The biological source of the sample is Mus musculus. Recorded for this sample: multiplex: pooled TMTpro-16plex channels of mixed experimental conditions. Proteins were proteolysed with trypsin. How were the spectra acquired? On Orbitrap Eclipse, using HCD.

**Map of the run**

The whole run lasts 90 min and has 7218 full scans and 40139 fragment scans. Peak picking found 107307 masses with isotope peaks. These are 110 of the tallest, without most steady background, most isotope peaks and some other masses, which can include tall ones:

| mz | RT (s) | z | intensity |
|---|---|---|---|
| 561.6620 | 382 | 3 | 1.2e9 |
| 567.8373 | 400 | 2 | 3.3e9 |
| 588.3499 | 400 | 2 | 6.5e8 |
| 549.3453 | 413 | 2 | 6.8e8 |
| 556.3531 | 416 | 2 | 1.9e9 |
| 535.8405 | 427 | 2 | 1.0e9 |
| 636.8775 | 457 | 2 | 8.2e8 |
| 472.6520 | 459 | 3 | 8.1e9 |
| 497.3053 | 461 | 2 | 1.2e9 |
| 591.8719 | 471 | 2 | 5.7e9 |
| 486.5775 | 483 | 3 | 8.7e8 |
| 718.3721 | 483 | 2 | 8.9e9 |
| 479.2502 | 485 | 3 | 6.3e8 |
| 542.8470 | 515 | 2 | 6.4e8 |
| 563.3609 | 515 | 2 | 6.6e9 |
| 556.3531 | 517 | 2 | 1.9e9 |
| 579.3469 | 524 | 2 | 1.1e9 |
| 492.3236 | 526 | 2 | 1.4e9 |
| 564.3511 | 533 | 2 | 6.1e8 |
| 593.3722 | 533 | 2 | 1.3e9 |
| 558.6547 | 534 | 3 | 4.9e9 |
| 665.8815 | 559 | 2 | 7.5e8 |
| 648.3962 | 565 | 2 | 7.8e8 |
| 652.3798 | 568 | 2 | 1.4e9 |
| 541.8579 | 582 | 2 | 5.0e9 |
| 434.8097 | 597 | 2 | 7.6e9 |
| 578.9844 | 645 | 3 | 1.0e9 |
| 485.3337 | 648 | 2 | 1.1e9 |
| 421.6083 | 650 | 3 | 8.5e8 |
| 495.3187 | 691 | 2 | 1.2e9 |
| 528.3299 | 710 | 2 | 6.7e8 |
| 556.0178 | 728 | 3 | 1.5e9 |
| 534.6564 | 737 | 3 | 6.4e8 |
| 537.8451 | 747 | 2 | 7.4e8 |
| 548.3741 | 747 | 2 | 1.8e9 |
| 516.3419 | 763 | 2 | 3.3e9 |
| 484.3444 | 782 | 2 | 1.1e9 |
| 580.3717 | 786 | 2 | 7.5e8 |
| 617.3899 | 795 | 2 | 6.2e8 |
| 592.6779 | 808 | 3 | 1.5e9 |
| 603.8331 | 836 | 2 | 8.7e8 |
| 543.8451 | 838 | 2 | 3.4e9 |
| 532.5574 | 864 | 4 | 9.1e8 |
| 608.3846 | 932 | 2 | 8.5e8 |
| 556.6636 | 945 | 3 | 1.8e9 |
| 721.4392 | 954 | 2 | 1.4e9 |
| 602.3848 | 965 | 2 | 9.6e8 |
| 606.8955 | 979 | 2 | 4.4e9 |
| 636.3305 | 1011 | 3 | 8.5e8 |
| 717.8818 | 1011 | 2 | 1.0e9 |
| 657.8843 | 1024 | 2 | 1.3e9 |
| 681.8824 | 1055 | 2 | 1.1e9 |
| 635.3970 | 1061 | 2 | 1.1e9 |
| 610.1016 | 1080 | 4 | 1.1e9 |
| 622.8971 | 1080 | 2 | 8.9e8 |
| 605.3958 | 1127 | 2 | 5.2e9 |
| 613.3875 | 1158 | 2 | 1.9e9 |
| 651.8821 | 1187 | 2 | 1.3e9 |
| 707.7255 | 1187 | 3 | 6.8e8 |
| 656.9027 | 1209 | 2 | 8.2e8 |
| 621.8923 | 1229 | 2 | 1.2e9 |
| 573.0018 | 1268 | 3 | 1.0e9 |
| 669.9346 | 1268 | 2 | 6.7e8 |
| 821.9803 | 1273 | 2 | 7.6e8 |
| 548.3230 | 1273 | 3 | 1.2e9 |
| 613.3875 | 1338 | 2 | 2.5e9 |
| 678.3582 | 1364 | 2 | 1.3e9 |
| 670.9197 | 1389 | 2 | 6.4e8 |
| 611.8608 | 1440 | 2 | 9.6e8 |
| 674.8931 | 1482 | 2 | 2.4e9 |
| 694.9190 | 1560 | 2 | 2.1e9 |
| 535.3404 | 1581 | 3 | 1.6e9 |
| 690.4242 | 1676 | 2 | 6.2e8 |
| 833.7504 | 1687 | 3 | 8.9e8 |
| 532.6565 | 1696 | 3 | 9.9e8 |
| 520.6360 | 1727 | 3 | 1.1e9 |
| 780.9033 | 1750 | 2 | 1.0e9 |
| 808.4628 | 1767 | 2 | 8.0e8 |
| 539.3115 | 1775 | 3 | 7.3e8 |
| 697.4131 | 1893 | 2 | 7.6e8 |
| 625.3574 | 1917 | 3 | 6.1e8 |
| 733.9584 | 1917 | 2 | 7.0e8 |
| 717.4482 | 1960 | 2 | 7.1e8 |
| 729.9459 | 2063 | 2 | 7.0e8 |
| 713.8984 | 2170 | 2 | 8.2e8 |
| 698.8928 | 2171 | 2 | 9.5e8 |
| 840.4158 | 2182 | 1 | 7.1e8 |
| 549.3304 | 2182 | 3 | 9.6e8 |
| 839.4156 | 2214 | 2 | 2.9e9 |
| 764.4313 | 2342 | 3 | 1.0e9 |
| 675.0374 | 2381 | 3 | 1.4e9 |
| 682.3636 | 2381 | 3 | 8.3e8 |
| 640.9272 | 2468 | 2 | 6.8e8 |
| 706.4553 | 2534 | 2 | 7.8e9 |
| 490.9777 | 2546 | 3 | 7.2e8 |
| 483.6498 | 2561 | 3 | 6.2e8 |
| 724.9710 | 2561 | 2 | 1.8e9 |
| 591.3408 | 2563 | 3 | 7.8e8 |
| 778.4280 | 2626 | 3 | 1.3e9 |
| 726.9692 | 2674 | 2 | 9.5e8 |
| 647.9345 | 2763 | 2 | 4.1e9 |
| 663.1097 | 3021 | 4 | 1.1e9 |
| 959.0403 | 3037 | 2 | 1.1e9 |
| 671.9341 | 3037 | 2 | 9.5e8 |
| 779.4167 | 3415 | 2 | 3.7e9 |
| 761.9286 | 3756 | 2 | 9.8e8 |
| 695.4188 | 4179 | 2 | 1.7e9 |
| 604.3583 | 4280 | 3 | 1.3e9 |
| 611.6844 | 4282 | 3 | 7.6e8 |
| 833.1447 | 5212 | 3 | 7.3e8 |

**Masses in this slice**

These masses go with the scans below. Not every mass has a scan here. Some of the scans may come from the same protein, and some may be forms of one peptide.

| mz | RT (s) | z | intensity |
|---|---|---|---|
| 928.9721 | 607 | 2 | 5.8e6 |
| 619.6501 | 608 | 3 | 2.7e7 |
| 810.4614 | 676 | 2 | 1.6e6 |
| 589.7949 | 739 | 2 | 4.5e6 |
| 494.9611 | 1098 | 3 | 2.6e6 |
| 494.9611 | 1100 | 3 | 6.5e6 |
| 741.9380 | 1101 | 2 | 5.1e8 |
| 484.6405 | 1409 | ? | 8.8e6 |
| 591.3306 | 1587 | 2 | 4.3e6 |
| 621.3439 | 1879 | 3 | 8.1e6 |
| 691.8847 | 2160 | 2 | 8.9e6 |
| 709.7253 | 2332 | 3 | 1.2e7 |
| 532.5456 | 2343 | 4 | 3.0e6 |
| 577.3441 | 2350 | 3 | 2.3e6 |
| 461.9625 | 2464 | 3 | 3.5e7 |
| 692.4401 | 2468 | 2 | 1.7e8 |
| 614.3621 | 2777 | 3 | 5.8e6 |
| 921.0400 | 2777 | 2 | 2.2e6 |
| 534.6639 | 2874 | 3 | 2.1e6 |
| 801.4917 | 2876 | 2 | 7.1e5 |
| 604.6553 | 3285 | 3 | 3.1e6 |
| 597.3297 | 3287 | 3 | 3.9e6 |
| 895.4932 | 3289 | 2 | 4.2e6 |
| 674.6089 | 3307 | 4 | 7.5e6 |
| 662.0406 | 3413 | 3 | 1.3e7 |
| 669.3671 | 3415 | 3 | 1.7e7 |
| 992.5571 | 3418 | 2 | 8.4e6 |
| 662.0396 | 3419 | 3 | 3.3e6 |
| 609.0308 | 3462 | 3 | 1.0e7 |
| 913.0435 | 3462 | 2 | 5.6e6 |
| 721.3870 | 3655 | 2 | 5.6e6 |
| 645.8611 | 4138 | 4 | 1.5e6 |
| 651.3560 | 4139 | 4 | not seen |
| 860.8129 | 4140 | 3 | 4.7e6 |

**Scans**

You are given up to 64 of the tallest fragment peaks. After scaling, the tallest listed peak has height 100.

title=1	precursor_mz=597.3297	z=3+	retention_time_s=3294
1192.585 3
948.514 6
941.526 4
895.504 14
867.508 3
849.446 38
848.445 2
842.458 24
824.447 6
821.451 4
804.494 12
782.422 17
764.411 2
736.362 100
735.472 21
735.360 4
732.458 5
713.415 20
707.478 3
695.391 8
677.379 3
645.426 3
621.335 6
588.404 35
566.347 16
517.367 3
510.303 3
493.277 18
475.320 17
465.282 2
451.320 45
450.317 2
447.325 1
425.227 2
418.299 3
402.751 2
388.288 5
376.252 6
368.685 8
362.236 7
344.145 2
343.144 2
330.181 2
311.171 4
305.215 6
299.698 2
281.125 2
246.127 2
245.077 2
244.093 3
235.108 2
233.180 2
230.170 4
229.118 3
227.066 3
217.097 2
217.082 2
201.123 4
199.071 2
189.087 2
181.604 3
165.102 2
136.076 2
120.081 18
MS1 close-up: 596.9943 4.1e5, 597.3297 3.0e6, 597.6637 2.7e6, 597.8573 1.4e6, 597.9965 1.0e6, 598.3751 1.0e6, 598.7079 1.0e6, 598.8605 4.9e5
Call: (tmtpro)-GMQDLVEDFK(tmtpro) (confidence 99%)
Source protein: Keratin, type II cytoskeletal 6A (KRT6A, P02538, Homo sapiens) (or a close relative), a common contaminant
Assigned peaks: 451.320: y1; 299.698: y2^2; 713.415: y3; 842.458: y4; 941.526: y5; 362.236: b1; 493.277: b2; 621.335: b3; 736.362: b4; 849.446: b5; 948.514: b6; 1192.585: b8; 824.447: y4-H2O; 465.282: a2; 821.451: a5; 201.123: int(DL-CO); 217.082: int(ED-CO); 227.066: int(ED-H2O); 229.118: int(DL); 244.093: int(QD); 245.077: int(ED); 344.145: int(VED); 120.081: Imm-F; 305.215: whole tag

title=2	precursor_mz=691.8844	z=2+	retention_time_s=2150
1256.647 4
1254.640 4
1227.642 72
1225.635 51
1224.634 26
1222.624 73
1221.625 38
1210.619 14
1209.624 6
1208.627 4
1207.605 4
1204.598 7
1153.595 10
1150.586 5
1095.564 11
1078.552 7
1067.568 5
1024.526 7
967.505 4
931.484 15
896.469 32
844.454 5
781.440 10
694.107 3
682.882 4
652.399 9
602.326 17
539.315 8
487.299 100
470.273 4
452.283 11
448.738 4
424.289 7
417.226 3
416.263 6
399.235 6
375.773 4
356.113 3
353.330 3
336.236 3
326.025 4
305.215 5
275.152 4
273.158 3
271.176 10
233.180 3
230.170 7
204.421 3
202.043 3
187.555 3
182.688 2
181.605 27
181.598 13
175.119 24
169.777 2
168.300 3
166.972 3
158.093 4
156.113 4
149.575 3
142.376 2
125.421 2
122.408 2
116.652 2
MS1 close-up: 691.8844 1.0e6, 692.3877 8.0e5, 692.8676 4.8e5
Call: (tmtpro)-FSLEDAGALR (confidence 99%)
Source protein: V-set and immunoglobulin domain-containing protein 10 (Vsig10, D3YX43)
Assigned peaks: 175.119: y1; 416.263: y4; 487.299: y5; 602.326: y6; 844.454: y8; 931.484: y9; 452.283: b1; 539.315: b2; 652.399: b3; 781.440: b4; 896.469: b5; 967.505: b6; 1024.526: b7; 1095.564: b8; 158.093: y1-NH3; 271.176: y2-NH3; 399.235: y4-NH3; 470.273: y5-NH3; 424.289: a1; 1067.568: a8; 682.882: precursor-H2O^2; 305.215: whole tag

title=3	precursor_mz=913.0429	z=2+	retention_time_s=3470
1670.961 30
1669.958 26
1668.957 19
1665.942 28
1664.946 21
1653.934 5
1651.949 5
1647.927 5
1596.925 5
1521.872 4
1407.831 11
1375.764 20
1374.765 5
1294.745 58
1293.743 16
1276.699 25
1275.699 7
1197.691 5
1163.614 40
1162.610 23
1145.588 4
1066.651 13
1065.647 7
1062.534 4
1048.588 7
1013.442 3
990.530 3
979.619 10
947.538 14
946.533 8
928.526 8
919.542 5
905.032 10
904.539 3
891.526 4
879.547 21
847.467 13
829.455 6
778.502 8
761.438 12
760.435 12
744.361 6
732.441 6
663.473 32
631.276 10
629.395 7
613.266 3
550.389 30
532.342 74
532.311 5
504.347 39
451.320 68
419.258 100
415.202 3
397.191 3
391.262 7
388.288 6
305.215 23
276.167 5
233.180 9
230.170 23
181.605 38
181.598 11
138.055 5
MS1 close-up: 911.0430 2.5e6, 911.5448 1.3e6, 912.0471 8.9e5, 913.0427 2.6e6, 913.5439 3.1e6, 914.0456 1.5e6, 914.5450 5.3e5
Call: (tmtpro)-NLPMSVTDIVK(tmtpro) (confidence 99%)
Source protein: DnaJ homolog subfamily B member 4 (Dnajb4, Q9D832)
Assigned peaks: 451.320: y1; 550.389: y2; 663.473: y3; 778.502: y4; 879.547: y5; 1065.647: y7; 1293.743: y9; 419.258: b1; 532.342: b2; 629.395: b3; 760.435: b4; 847.467: b5; 946.533: b6; 1162.610: b8; 1275.699: b9; 1374.765: b10; 829.455: b5-H2O; 928.526: b6-H2O; 1145.588: b8-NH3; 391.262: a1; 504.347: a2; 732.441: a4; 415.202: int(PMSV); 631.276: int(PMSVTD); 305.215: whole tag

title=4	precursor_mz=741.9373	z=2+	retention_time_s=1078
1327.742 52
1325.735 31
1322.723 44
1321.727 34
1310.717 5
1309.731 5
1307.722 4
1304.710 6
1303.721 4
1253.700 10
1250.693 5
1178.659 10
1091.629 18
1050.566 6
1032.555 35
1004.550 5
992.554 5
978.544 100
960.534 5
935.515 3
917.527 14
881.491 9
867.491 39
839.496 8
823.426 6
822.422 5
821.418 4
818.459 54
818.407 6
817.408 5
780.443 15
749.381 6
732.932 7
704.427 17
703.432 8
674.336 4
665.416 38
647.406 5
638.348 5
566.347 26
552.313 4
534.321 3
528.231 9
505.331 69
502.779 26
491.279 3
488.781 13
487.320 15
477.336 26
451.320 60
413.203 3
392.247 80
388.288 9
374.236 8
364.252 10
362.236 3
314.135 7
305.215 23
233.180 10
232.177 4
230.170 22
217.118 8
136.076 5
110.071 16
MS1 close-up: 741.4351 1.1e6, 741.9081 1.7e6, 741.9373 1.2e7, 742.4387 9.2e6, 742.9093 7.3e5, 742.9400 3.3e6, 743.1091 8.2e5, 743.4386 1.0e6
Call: (tmtpro)-SLPTDVDK(tmtpro) (confidence 99%)
Source protein: Inorganic pyrophosphatase (Ppa1, Q9D819)
Assigned peaks: 451.320: y1; 566.347: y2; 665.416: y3; 780.443: y4; 881.491: y5; 978.544: y6; 1091.629: y7; 392.247: b1; 505.331: b2; 703.432: b4; 818.459: b5; 917.527: b6; 1032.555: b7; 647.406: y3-H2O; 960.534: y6-H2O; 487.320: b2-H2O; 364.252: a1; 477.336: a2; 732.932: precursor-H2O^2; 314.135: int(PTD); 413.203: int(PTDV); 528.231: int(PTDVD); 305.215: whole tag

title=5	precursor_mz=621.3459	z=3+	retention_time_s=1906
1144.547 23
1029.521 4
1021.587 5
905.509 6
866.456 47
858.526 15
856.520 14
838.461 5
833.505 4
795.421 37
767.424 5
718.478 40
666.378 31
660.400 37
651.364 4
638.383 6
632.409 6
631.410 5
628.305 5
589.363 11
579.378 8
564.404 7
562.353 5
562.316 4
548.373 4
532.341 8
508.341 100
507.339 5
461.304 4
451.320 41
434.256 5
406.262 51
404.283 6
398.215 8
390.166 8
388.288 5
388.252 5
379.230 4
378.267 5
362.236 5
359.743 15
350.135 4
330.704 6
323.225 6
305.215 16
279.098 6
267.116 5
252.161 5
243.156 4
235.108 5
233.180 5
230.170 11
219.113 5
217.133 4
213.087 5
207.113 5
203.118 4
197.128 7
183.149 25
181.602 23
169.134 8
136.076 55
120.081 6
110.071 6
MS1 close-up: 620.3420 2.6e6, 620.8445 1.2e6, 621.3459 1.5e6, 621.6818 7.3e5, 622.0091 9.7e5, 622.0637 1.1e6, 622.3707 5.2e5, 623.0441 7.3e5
Call: (tmtpro)-TPYEAYDPIGK(tmtpro) (confidence 99%)
Source protein: Kin of IRRE-like protein 1 (Kirrel1, Q80W68)
Assigned peaks: 451.320: y1; 508.341: y2; 718.478: y4; 359.743: y4^2; 833.505: y5; 406.262: b1; 666.378: b3; 795.421: b4; 866.456: b5; 1029.521: b6; 1144.547: b7; 378.267: a1; 638.383: a3; 767.424: a4; 838.461: a5; 207.113: int(AY-CO); 213.087: int(DP); 235.108: int(AY); 279.098: int(YD); 350.135: int(AYD); 390.166: int(PYE); 136.076: Imm-Y; 305.215: whole tag

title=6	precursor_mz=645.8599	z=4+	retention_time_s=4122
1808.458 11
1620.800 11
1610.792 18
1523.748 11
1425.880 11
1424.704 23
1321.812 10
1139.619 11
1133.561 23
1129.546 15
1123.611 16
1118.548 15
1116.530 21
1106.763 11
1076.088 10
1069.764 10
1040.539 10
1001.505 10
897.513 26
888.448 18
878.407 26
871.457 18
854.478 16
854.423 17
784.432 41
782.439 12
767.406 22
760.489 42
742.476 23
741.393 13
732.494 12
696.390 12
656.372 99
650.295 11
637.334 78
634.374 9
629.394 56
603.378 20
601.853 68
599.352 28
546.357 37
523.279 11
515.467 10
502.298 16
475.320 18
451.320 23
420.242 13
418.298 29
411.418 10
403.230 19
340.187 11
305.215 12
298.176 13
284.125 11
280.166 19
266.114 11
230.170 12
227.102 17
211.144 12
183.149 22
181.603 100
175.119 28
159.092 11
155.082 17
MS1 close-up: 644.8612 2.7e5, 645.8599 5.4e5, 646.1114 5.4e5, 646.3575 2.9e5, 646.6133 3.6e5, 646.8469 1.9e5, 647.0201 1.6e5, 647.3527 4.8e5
Call: (tmtpro)-LGATIPLSVDEGPELQGPVIDR (confidence 99%)
Source protein: DNA-directed RNA polymerase I subunit RPA12 (Polr1h, Q791N7)
Assigned peaks: 175.119: y1; 403.230: y3; 502.298: y4; 599.352: y5; 656.372: y6; 784.432: y7; 897.513: y8; 1123.611: y10; 1424.704: y13; 1610.792: y15; 418.298: b1; 475.320: b2; 546.357: b3; 760.489: b5; 767.406: y7-NH3; 629.394: b4-H2O; 742.476: b5-H2O; 732.494: a5; 266.114: int(EGP-H2O); 280.166: int(PLS-H2O); 284.125: int(EGP); 298.176: int(PLS); 340.187: int(PEL); 305.215: whole tag

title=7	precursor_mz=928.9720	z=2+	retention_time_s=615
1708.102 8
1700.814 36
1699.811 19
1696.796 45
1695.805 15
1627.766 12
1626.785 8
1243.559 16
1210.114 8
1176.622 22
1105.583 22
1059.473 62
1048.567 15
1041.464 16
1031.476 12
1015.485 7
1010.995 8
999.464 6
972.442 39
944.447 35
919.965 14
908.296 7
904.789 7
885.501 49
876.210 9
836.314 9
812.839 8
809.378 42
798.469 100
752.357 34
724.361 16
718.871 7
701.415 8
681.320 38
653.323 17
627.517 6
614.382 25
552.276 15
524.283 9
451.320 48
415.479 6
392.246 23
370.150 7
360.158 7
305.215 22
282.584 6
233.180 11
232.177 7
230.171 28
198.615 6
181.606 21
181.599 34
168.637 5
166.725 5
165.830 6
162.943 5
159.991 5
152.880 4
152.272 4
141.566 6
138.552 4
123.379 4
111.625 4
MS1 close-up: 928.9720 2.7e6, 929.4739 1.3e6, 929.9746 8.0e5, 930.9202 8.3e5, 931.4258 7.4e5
Call: (tmtpro)-SC(cam)EAGYSPSYK(tmtpro) (confidence 99%)
Source protein: Cathepsin B (Ctsb, P10605)
Assigned peaks: 451.320: y1; 614.382: y2; 701.415: y3; 798.469: y4; 885.501: y5; 1048.567: y6; 1105.583: y7; 1176.622: y8; 392.246: b1; 552.276: b2; 681.320: b3; 752.357: b4; 809.378: b5; 972.442: b6; 1059.473: b7; 1243.559: b9; 1041.464: b7-H2O; 524.283: a2; 724.361: a4; 944.447: a6; 1031.476: a7; 919.965: precursor-H2O^2; 305.215: whole tag

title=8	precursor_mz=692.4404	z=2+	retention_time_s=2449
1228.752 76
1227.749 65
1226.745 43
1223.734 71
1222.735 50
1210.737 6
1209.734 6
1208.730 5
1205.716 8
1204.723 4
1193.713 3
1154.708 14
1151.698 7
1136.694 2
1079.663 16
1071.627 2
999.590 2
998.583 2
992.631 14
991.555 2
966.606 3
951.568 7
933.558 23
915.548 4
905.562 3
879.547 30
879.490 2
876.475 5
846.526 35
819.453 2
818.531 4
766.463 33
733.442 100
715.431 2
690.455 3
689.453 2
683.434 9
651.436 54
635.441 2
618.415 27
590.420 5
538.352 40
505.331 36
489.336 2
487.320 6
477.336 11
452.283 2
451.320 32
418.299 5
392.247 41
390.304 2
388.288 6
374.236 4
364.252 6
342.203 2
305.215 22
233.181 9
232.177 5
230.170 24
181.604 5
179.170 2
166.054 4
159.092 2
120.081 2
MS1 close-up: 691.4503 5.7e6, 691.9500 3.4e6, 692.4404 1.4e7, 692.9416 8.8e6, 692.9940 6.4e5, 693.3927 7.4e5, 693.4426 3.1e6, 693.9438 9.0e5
Call: (tmtpro)-SILDLSK(tmtpro) (confidence 99%)
Source protein: U6 snRNA-associated Sm-like protein LSm7 (Lsm7, Q9CQQ8)
Assigned peaks: 451.320: y1; 538.352: y2; 651.436: y3; 766.463: y4; 879.547: y5; 992.631: y6; 392.247: b1; 505.331: b2; 618.415: b3; 733.442: b4; 846.526: b5; 933.558: b6; 487.320: b2-H2O; 715.431: b4-H2O; 915.548: b6-H2O; 364.252: a1; 477.336: a2; 590.420: a3; 818.531: a5; 905.562: a6; 683.434: precursor-H2O^2; 342.203: int(ILD); 305.215: whole tag

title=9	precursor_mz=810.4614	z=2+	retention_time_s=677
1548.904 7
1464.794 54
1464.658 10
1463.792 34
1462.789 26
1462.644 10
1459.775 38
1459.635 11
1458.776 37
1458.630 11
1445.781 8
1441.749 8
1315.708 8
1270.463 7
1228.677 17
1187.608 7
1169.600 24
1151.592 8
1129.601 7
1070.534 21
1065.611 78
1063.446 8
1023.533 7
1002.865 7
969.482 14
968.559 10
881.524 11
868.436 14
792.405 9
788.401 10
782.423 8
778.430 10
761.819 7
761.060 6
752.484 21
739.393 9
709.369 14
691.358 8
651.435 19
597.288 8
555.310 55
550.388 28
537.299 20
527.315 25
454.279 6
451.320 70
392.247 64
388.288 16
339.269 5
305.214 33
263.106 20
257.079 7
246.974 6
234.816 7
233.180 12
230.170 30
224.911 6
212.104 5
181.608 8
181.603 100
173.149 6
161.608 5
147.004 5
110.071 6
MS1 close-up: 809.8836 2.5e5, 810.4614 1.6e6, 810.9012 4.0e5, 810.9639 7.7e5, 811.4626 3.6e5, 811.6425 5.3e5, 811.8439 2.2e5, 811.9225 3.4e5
Call: (tmtpro)-SYPSETTVK(tmtpro) (confidence 99%)
Source protein: Laminin subunit gamma-1 (Lamc1, P02468)
Assigned peaks: 451.320: y1; 550.388: y2; 651.435: y3; 752.484: y4; 881.524: y5; 968.559: y6; 1065.611: y7; 1228.677: y8; 392.247: b1; 555.310: b2; 739.393: b4; 868.436: b5; 969.482: b6; 1070.534: b7; 1169.600: b8; 537.299: b2-H2O; 1151.592: b8-H2O; 527.315: a2; 305.214: whole tag

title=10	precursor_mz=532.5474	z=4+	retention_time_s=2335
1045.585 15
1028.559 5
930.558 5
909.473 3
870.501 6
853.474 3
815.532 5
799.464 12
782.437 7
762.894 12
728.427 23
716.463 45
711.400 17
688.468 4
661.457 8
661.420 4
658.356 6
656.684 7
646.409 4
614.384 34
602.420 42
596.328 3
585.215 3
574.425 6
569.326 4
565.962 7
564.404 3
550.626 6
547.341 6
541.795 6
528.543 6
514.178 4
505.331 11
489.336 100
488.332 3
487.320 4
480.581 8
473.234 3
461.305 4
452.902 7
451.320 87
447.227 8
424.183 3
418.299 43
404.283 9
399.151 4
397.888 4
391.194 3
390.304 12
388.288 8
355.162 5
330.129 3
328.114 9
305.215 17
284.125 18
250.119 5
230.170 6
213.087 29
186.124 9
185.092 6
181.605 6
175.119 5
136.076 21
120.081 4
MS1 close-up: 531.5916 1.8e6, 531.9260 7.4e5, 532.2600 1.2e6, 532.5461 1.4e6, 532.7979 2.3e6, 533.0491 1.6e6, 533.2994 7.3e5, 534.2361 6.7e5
Call: (tmtpro)-IAINVDDPDAANYK(tmtpro) (confidence 99%)
Source protein: Inorganic pyrophosphatase (Ppa1, Q9D819)
Assigned peaks: 451.320: y1; 614.384: y2; 728.427: y3; 799.464: y4; 870.501: y5; 541.795: y7^2; 418.299: b1; 489.336: b2; 602.420: b3; 716.463: b4; 815.532: b5; 930.558: b6; 1045.585: b7; 711.400: y3-NH3; 782.437: y4-NH3; 853.474: y5-NH3; 1028.559: b7-NH3; 390.304: a1; 574.425: a3; 688.468: a4; 185.092: int(DP-CO); 213.087: int(DP); 284.125: int(PDA); 328.114: int(DDP); 330.129: int(VDD); 355.162: int(PDAA); 399.151: int(DPDA); 136.076: Imm-Y; 305.215: whole tag

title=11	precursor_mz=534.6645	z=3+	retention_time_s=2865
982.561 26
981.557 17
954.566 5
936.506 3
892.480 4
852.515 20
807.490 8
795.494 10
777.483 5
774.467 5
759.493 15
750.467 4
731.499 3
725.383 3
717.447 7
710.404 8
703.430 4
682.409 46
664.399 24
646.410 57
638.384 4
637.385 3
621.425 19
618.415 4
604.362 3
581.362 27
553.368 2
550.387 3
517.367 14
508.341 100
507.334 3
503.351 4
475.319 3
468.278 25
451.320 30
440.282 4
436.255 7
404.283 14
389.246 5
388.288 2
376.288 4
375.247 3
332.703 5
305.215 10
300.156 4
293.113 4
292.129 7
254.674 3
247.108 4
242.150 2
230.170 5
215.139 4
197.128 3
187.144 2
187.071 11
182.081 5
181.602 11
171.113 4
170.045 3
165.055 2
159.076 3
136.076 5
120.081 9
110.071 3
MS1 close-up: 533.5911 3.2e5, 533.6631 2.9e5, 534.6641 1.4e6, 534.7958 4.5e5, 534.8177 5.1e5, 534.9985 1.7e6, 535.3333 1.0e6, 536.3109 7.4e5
Call: (tmtpro)-YITIGELGK(tmtpro) (confidence 99%)
Source protein: Pseudouridylate synthase TRUB1 (Trub1, Q8C0D0)
Assigned peaks: 451.320: y1; 508.341: y2; 254.674: y2^2; 621.425: y3; 750.467: y4; 807.490: y5; 468.278: b1; 581.362: b2; 682.409: b3; 795.494: b4; 852.515: b5; 981.557: b6; 664.399: b3-H2O; 777.483: b4-H2O; 440.282: a1; 553.368: a2; 159.076: int(GE-CO); 171.113: int(IG); 187.071: int(GE); 187.144: int(IT-CO); 197.128: int(IT-H2O); 215.139: int(IT); 300.156: int(IGE); 136.076: Imm-Y; 305.215: whole tag

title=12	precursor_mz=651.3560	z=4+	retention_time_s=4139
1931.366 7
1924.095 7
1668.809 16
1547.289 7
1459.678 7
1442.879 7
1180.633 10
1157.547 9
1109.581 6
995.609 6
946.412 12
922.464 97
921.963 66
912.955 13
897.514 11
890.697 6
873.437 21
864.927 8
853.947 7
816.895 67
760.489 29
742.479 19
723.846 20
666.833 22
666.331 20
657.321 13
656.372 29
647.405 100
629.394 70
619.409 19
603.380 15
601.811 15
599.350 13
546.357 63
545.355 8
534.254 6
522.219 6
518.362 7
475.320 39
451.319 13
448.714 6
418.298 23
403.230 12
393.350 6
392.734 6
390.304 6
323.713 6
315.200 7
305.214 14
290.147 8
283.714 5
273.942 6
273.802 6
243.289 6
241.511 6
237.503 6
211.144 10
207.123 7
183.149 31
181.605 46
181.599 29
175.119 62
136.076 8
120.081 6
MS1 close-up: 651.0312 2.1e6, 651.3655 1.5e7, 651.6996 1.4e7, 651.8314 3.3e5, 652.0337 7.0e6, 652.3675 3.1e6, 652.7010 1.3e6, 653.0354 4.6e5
Against scan 6, the neutral mass is about 21.98 Da heavier. The peaks in common include scan 6's b2, b3, b5, y1, y3, y5, y6 and y8.
Call: (tmtpro)-LGATIPLSVDEGPELQGPVIDR and a sodium ion in place of a proton (+21.982 Da), position not fixed by the fragments (confidence 90%)
Source protein: DNA-directed RNA polymerase I subunit RPA12 (Polr1h, Q791N7)
Assigned peaks: 175.119: y1; 290.147: y2; 403.230: y3; 599.350: y5; 656.372: y6; 897.514: y8; 601.811: y11^2; 666.331: y12^2; 723.846: y13^2; 816.895: y15^2; 873.437: y16^2; 921.963: y17^2; 418.298: b1; 475.320: b2; 546.357: b3; 647.405: b4; 760.489: b5; 657.321: y12-H2O^2; 864.927: y16-NH3^2; 912.955: y17-H2O^2; 629.394: b4-H2O; 742.479: b5-H2O; 390.304: a1; 518.362: a3; 619.409: a4; 183.149: int(IP-CO); 211.144: int(IP); 305.214: whole tag; 666.833: y12^2 M+1; 922.464: y17^2 M+1

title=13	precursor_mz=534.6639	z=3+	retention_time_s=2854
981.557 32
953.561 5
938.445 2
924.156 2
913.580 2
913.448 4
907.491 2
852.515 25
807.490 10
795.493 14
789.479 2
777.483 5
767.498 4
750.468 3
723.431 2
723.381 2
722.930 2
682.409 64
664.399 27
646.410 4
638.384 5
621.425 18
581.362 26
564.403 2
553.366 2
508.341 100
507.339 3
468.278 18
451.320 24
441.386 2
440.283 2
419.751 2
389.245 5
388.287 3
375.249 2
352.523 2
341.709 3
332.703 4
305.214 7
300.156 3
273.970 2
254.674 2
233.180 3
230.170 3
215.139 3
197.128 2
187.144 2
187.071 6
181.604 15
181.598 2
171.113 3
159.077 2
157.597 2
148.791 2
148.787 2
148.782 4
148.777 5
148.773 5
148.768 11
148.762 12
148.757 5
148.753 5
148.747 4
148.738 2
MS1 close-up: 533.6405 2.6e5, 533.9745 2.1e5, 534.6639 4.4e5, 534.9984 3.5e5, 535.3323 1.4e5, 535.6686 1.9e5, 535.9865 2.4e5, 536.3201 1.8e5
The same precursor as scan 11 and at about the same time. The peaks in common include scan 11's b5, b6, y1, y2, y2^2, y3, y4 and y5.
Call: (tmtpro)-YITIGELGK(tmtpro) (confidence 99%)
Source protein: Pseudouridylate synthase TRUB1 (Trub1, Q8C0D0)
Assigned peaks: 451.320: y1; 508.341: y2; 254.674: y2^2; 621.425: y3; 750.468: y4; 807.490: y5; 468.278: b1; 581.362: b2; 682.409: b3; 795.493: b4; 852.515: b5; 981.557: b6; 789.479: y5-H2O; 664.399: b3-H2O; 777.483: b4-H2O; 440.283: a1; 553.366: a2; 767.498: a4; 953.561: a6; 159.077: int(GE-CO); 171.113: int(IG); 187.071: int(GE); 187.144: int(IT-CO); 197.128: int(IT-H2O); 215.139: int(IT); 300.156: int(IGE); 305.214: whole tag

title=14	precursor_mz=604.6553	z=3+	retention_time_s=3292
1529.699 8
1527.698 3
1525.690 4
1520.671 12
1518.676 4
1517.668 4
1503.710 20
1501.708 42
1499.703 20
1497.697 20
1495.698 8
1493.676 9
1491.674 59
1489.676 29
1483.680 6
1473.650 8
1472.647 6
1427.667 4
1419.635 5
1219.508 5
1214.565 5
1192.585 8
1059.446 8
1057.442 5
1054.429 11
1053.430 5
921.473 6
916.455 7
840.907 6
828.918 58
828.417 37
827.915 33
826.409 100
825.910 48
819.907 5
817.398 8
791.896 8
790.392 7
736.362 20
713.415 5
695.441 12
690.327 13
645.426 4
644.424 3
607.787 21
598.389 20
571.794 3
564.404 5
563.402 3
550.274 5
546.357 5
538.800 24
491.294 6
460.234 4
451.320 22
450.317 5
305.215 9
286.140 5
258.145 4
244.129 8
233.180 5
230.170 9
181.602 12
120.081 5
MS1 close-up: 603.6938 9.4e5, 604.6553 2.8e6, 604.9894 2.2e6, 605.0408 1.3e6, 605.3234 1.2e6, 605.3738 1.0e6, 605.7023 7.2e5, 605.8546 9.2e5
Call: (tmtpro)-GMQDLVEDFK(tmtpro) plus a sodium ion in place of a proton (+21.982 Da), site not determined (confidence 35%)
Source protein: Keratin, type II cytoskeletal 6A (KRT6A, P02538, Homo sapiens) (or a close relative), a common contaminant, if the peptide is right
Assigned peaks: 451.320: y1; 598.389: y2; 713.415: y3; 538.800: y6^2; 736.362: b4; 1214.565: b8; 120.081: Imm-F; 305.215: whole tag

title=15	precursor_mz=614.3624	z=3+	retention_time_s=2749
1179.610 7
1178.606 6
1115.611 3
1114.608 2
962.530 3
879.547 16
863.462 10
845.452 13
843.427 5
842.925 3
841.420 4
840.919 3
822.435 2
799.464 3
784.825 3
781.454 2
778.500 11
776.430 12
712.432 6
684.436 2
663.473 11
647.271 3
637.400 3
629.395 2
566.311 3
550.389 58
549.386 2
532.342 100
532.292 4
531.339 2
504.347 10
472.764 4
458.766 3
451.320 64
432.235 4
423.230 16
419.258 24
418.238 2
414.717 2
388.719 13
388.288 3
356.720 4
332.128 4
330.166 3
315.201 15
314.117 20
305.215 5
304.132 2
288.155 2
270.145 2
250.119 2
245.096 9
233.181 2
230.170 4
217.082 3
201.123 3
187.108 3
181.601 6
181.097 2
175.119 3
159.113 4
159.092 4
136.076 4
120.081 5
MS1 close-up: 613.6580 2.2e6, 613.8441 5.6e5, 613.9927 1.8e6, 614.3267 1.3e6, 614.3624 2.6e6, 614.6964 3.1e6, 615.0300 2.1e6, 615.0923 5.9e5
Relative to scan 3, this peptide measures about 15.99 Da heavier. The peaks in common include that scan's b1, b2, b3, y1, y2, y3, y4 and y5. Shifted by that mass: that scan's b4 to 776.430, b5 to 863.462, b6 to 962.530, b8 to 1178.606.
Call: (tmtpro)-NLPM(ox)SVTDIVK(tmtpro) (confidence 99%)
Source protein: DnaJ homolog subfamily B member 4 (Dnajb4, Q9D832)
Assigned peaks: 451.320: y1; 550.389: y2; 663.473: y3; 778.500: y4; 879.547: y5; 419.258: b1; 532.342: b2; 629.395: b3; 776.430: b4; 863.462: b5; 962.530: b6; 1178.606: b8; 712.432: b4-CH4SO; 799.464: b5-CH4SO; 845.452: b5-H2O; 1114.608: b8-CH4SO; 504.347: a2; 159.113: int(SV-CO); 187.108: int(SV); 201.123: int(VT); 217.082: int(TD); 245.096: int(PM(ox)); 270.145: int(SVT-H2O); 288.155: int(SVT); 314.117: int(PM(ox)S-H2O); 330.166: int(TDI); 332.128: int(PM(ox)S); 647.271: int(PM(ox)SVTD); 305.215: whole tag; 1115.611: b8-CH4SO M+1; 1179.610: b8 M+1

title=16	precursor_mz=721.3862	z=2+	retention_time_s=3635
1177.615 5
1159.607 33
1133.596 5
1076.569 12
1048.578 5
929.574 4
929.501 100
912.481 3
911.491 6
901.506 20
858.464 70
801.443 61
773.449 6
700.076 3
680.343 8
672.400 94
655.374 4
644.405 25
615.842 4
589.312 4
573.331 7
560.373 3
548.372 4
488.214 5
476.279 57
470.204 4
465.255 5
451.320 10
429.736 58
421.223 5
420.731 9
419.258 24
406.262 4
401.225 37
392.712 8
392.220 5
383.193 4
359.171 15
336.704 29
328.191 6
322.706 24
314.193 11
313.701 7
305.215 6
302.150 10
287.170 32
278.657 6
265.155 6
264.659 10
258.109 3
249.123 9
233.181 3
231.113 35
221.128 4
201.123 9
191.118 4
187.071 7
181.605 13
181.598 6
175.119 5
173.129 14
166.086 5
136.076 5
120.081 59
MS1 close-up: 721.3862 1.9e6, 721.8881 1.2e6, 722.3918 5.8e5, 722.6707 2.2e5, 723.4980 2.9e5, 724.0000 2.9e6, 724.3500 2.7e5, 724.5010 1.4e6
Call: (tmtpro)-NGPVEGAFTVF (confidence 99%)
Source protein: Cathepsin B (Ctsb, P10605)
Assigned peaks: 166.086: y1; 265.155: y2; 419.258: b1; 476.279: b2; 573.331: b3; 672.400: b4; 801.443: b5; 858.464: b6; 929.501: b7; 1076.569: b8; 1177.615: b9; 655.374: b4-NH3; 911.491: b7-H2O; 912.481: b7-NH3; 1159.607: b9-H2O; 644.405: a4; 773.449: a5; 901.506: a7; 1048.578: a8; 173.129: int(TV-CO); 187.071: int(EG); 201.123: int(TV); 221.128: int(FT-CO); 231.113: int(FT-H2O); 249.123: int(FT); 258.109: int(EGA); 383.193: int(GPVE); 120.081: Imm-F; 305.215: whole tag

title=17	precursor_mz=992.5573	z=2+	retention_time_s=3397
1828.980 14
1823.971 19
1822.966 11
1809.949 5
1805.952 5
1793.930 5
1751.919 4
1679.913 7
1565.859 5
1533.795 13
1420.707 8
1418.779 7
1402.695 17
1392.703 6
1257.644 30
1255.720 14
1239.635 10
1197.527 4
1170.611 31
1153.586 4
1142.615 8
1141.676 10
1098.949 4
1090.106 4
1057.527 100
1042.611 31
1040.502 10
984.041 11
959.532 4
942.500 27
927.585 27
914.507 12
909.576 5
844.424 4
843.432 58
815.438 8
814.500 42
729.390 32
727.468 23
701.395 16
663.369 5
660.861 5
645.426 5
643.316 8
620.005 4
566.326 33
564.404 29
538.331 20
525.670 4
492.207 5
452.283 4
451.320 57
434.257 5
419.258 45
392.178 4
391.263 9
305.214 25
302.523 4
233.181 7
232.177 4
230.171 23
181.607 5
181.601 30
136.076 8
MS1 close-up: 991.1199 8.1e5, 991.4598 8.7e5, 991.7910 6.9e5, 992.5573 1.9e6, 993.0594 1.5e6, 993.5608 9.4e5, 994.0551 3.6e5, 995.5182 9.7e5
Call: (tmtpro)-NFYNVDISYLK(tmtpro) (confidence 99%)
Source protein: Cathepsin B (Ctsb, P10605)
Assigned peaks: 451.320: y1; 564.404: y2; 727.468: y3; 814.500: y4; 927.585: y5; 1042.611: y6; 1141.676: y7; 1255.720: y8; 1418.779: y9; 1565.859: y10; 419.258: b1; 566.326: b2; 729.390: b3; 843.432: b4; 942.500: b5; 1057.527: b6; 1170.611: b7; 1257.644: b8; 1420.707: b9; 1533.795: b10; 909.576: y5-H2O; 1040.502: b6-NH3; 1153.586: b7-NH3; 1239.635: b8-H2O; 1402.695: b9-H2O; 391.263: a1; 538.331: a2; 701.395: a3; 815.438: a4; 914.507: a5; 1142.615: a7; 984.041: precursor-NH3^2; 492.207: int(YNVD); 136.076: Imm-Y; 305.214: whole tag

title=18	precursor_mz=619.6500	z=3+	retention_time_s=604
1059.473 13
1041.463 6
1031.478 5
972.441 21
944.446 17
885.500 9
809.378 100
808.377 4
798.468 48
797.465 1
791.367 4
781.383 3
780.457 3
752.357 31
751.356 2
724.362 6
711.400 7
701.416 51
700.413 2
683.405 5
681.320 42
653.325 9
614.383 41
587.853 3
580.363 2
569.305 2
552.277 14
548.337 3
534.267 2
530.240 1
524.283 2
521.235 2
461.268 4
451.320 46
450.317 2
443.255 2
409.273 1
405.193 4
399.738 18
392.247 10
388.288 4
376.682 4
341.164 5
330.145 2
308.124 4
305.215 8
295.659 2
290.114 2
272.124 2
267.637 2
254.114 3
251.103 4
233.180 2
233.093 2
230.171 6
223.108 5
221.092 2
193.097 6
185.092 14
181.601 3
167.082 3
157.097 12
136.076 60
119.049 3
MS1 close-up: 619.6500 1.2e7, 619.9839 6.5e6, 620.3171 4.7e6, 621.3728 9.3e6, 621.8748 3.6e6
The same neutral mass as scan 7, at another charge and at about the same time. Recurring here: that scan's b5, b6, b7, y1, y2, y3, y4 and y5.
Call: (tmtpro)-SC(cam)EAGYSPSYK(tmtpro) (confidence 99%)
Source protein: Cathepsin B (Ctsb, P10605)
Assigned peaks: 451.320: y1; 614.383: y2; 701.416: y3; 798.468: y4; 399.738: y4^2; 885.500: y5; 443.255: y5^2; 392.247: b1; 552.277: b2; 681.320: b3; 752.357: b4; 809.378: b5; 972.441: b6; 1059.473: b7; 683.405: y3-H2O; 780.457: y4-H2O; 534.267: b2-H2O; 791.367: b5-H2O; 1041.463: b7-H2O; 524.283: a2; 724.362: a4; 781.383: a5; 944.446: a6; 1031.478: a7; 157.097: int(SP-CO); 167.082: int(SP-H2O); 185.092: int(SP); 193.097: int(GY-CO); 221.092: int(GY); 223.108: int(YS-CO); 233.093: int(YS-H2O); 251.103: int(YS); 254.114: int(SPS-H2O); 272.124: int(SPS); 290.114: int(GYS-H2O); 308.124: int(GYS); 136.076: Imm-Y; 305.215: whole tag

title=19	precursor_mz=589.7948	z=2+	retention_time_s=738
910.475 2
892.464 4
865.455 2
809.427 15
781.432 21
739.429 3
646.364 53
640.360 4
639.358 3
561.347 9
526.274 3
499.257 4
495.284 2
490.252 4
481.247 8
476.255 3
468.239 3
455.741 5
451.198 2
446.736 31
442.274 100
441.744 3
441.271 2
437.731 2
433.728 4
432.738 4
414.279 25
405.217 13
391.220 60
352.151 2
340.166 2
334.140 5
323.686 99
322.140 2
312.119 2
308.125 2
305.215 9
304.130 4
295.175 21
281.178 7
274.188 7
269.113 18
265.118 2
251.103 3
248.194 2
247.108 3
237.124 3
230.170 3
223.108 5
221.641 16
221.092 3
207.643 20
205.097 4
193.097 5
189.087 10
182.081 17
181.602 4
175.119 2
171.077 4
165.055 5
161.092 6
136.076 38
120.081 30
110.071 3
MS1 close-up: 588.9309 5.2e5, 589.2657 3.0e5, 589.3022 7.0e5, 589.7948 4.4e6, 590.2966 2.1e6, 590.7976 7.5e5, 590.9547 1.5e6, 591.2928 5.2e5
Call: (tmtpro)-HFGYTSY (confidence 95%)
Source protein: Cathepsin B (Ctsb, P10605)
Assigned peaks: 182.081: y1; 269.113: y2; 442.274: b1; 646.364: b3; 809.427: b4; 405.217: b4^2; 910.475: b5; 455.741: b5^2; 499.257: b6^2; 251.103: y2-H2O; 352.151: y3-H2O; 892.464: b5-H2O; 446.736: b5-H2O^2; 490.252: b6-H2O^2; 414.279: a1; 561.347: a2; 781.432: a4; 161.092: int(TS-CO); 171.077: int(TS-H2O); 189.087: int(TS); 193.097: int(GY-CO); 205.097: int(FG); 221.092: int(GY); 237.124: int(YT-CO); 247.108: int(YT-H2O); 265.118: int(YT); 304.130: int(GYT-H2O); 322.140: int(GYT); 110.071: Imm-H; 120.081: Imm-F; 136.076: Imm-Y; 305.215: whole tag

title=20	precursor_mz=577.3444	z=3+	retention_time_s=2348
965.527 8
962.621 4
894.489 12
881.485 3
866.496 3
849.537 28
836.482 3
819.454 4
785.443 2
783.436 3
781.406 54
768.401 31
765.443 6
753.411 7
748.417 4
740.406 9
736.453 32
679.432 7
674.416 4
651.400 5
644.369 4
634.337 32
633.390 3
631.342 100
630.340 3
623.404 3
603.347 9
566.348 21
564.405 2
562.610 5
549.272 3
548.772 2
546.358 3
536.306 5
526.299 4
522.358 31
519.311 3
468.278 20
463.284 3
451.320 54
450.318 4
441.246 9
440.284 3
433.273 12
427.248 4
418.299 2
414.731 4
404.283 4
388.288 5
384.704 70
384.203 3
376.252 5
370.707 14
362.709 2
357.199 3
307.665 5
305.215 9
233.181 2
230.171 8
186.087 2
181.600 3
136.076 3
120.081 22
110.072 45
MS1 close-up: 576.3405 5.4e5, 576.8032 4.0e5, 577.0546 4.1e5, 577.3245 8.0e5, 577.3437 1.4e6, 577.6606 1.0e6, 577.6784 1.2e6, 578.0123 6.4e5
Call: (tmtpro)-YYHILGIDK(tmtpro) (confidence 99%)
Source protein: DnaJ homolog subfamily B member 4 (Dnajb4, Q9D832)
Assigned peaks: 451.320: y1; 566.348: y2; 679.432: y3; 736.453: y4; 849.537: y5; 962.621: y6; 468.278: b1; 631.342: b2; 768.401: b3; 384.704: b3^2; 881.485: b4; 441.246: b4^2; 526.299: b6^2; 440.284: a1; 603.347: a2; 740.406: a3; 110.072: Imm-H; 136.076: Imm-Y; 305.215: whole tag

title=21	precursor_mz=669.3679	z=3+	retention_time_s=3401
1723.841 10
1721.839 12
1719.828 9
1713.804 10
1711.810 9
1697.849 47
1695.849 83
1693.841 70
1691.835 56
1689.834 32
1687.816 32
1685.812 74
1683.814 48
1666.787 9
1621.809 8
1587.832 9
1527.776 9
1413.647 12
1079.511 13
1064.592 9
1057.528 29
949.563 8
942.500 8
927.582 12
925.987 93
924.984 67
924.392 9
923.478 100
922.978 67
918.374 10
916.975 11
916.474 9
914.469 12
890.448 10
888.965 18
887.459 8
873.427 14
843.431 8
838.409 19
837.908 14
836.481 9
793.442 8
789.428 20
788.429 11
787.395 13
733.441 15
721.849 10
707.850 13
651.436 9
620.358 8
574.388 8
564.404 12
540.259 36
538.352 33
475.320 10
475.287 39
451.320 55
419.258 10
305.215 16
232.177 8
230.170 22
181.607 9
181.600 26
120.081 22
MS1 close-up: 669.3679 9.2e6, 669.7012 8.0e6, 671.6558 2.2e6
Call: no peptide assigned

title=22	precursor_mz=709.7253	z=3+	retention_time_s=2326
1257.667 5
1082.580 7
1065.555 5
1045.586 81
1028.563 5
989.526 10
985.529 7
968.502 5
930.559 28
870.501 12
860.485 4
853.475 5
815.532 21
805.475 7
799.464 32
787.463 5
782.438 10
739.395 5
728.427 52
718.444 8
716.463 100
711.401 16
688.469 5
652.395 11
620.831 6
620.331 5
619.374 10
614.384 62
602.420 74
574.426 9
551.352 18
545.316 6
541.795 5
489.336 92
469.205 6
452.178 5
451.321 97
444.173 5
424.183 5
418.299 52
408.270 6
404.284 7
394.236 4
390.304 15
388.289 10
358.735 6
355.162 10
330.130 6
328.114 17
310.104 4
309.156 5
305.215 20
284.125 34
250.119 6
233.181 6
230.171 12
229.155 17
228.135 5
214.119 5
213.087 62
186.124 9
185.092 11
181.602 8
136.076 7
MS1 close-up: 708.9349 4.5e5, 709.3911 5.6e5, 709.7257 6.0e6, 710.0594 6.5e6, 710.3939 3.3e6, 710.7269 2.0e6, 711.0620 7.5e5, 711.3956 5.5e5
The same neutral mass as scan 10, in a different charge state and at about the same time. Recurring here: that scan's b6, b7, y1, y2, y3, y4, y5 and y7^2.
Call: (tmtpro)-IAINVDDPDAANYK(tmtpro) (confidence 99%)
Source protein: Inorganic pyrophosphatase (Ppa1, Q9D819)
Assigned peaks: 451.321: y1; 614.384: y2; 728.427: y3; 799.464: y4; 870.501: y5; 985.529: y6; 1082.580: y7; 541.795: y7^2; 418.299: b1; 489.336: b2; 602.420: b3; 716.463: b4; 815.532: b5; 930.559: b6; 1045.586: b7; 1257.667: b9; 711.401: y3-NH3; 782.438: y4-NH3; 853.475: y5-NH3; 968.502: y6-NH3; 1065.555: y7-NH3; 1028.563: b7-NH3; 390.304: a1; 574.426: a3; 688.469: a4; 185.092: int(DP-CO); 186.124: int(NV-CO); 213.087: int(DP); 214.119: int(NV); 228.135: int(IN); 284.125: int(PDA); 328.114: int(DDP); 330.130: int(VDD); 355.162: int(PDAA); 444.173: int(NVDD); 469.205: int(PDAAN); 136.076: Imm-Y; 305.215: whole tag

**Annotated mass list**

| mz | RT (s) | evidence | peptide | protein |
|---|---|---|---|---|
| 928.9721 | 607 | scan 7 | (tmtpro)-SC(cam)EAGYSPSYK(tmtpro) | Ctsb |
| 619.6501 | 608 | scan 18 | (tmtpro)-SC(cam)EAGYSPSYK(tmtpro) | Ctsb |
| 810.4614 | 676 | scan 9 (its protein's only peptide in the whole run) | (tmtpro)-SYPSETTVK(tmtpro) | Lamc1 (rests on one peptide) |
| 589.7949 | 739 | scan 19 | (tmtpro)-HFGYTSY | Ctsb |
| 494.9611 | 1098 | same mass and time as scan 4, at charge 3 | (tmtpro)-SLPTDVDK(tmtpro) | Ppa1 |
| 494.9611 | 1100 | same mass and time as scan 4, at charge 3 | (tmtpro)-SLPTDVDK(tmtpro) | Ppa1 |
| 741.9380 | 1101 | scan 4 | (tmtpro)-SLPTDVDK(tmtpro) | Ppa1 |
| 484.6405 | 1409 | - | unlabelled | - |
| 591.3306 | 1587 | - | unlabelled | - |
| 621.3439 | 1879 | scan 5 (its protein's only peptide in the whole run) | (tmtpro)-TPYEAYDPIGK(tmtpro) | Kirrel1 (rests on one peptide) |
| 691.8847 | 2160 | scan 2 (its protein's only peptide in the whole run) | (tmtpro)-FSLEDAGALR | Vsig10 (rests on one peptide) |
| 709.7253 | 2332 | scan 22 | (tmtpro)-IAINVDDPDAANYK(tmtpro) | Ppa1 |
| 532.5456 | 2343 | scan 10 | (tmtpro)-IAINVDDPDAANYK(tmtpro) | Ppa1 |
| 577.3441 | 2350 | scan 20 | (tmtpro)-YYHILGIDK(tmtpro) | Dnajb4 |
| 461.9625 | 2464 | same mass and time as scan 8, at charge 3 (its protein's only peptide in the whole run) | (tmtpro)-SILDLSK(tmtpro) | Lsm7 (rests on one peptide) |
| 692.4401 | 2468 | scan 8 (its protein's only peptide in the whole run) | (tmtpro)-SILDLSK(tmtpro) | Lsm7 (rests on one peptide) |
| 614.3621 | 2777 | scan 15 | (tmtpro)-NLPM(ox)SVTDIVK(tmtpro) | Dnajb4 |
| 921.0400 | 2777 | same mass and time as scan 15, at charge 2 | (tmtpro)-NLPM(ox)SVTDIVK(tmtpro) | Dnajb4 |
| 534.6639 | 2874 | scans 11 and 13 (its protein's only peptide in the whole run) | (tmtpro)-YITIGELGK(tmtpro) | Trub1 (rests on one peptide) |
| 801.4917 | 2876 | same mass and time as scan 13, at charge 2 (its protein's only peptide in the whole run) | (tmtpro)-YITIGELGK(tmtpro) | Trub1 (rests on one peptide) |
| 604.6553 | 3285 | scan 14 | (tmtpro)-GMQDLVEDFK(tmtpro) and a sodium ion in place of a proton (+21.982 Da), position not fixed by the fragments (only a guess) | KRT6A of Homo sapiens (or a close relative), a contaminant, if the peptide is right |
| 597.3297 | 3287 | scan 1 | (tmtpro)-GMQDLVEDFK(tmtpro) | KRT6A of Homo sapiens (or a close relative), a contaminant |
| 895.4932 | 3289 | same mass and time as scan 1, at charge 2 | (tmtpro)-GMQDLVEDFK(tmtpro) | KRT6A of Homo sapiens (or a close relative), a contaminant |
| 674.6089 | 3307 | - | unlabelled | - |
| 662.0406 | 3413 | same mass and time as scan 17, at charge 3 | (tmtpro)-NFYNVDISYLK(tmtpro) | Ctsb |
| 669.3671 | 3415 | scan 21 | unlabelled | - |
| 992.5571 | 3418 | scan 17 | (tmtpro)-NFYNVDISYLK(tmtpro) | Ctsb |
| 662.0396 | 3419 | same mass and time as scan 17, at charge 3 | (tmtpro)-NFYNVDISYLK(tmtpro) | Ctsb |
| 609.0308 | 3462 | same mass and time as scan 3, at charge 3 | (tmtpro)-NLPMSVTDIVK(tmtpro) | Dnajb4 |
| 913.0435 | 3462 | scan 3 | (tmtpro)-NLPMSVTDIVK(tmtpro) | Dnajb4 |
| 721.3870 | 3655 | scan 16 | (tmtpro)-NGPVEGAFTVF | Ctsb |
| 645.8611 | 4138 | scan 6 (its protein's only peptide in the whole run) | (tmtpro)-LGATIPLSVDEGPELQGPVIDR | Polr1h (rests on one peptide) |
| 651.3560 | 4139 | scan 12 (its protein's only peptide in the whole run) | (tmtpro)-LGATIPLSVDEGPELQGPVIDR with a sodium ion in place of a proton (+21.982 Da); the site is not settled | Polr1h (rests on one peptide) |
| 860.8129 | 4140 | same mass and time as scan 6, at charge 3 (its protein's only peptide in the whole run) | (tmtpro)-LGATIPLSVDEGPELQGPVIDR | Polr1h (rests on one peptide) |

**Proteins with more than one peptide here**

- Scans 3, 15 and 20: 2 peptides of DnaJ homolog subfamily B member 4 (Dnajb4, Q9D832). These scans cover residues 5-13 and 276-286 of its 337 residues.
- Scans 4, 10 and 22: 2 peptides of Inorganic pyrophosphatase (Ppa1, Q9D819). These scans cover residues 157-170 and 275-282 of its 289 residues.
- Scans 7, 16, 17, 18 and 19: 4 peptides of Cathepsin B (Ctsb, P10605). These scans cover residues 46-56, 210-220, 224-230 and 246-256 of its 339 residues.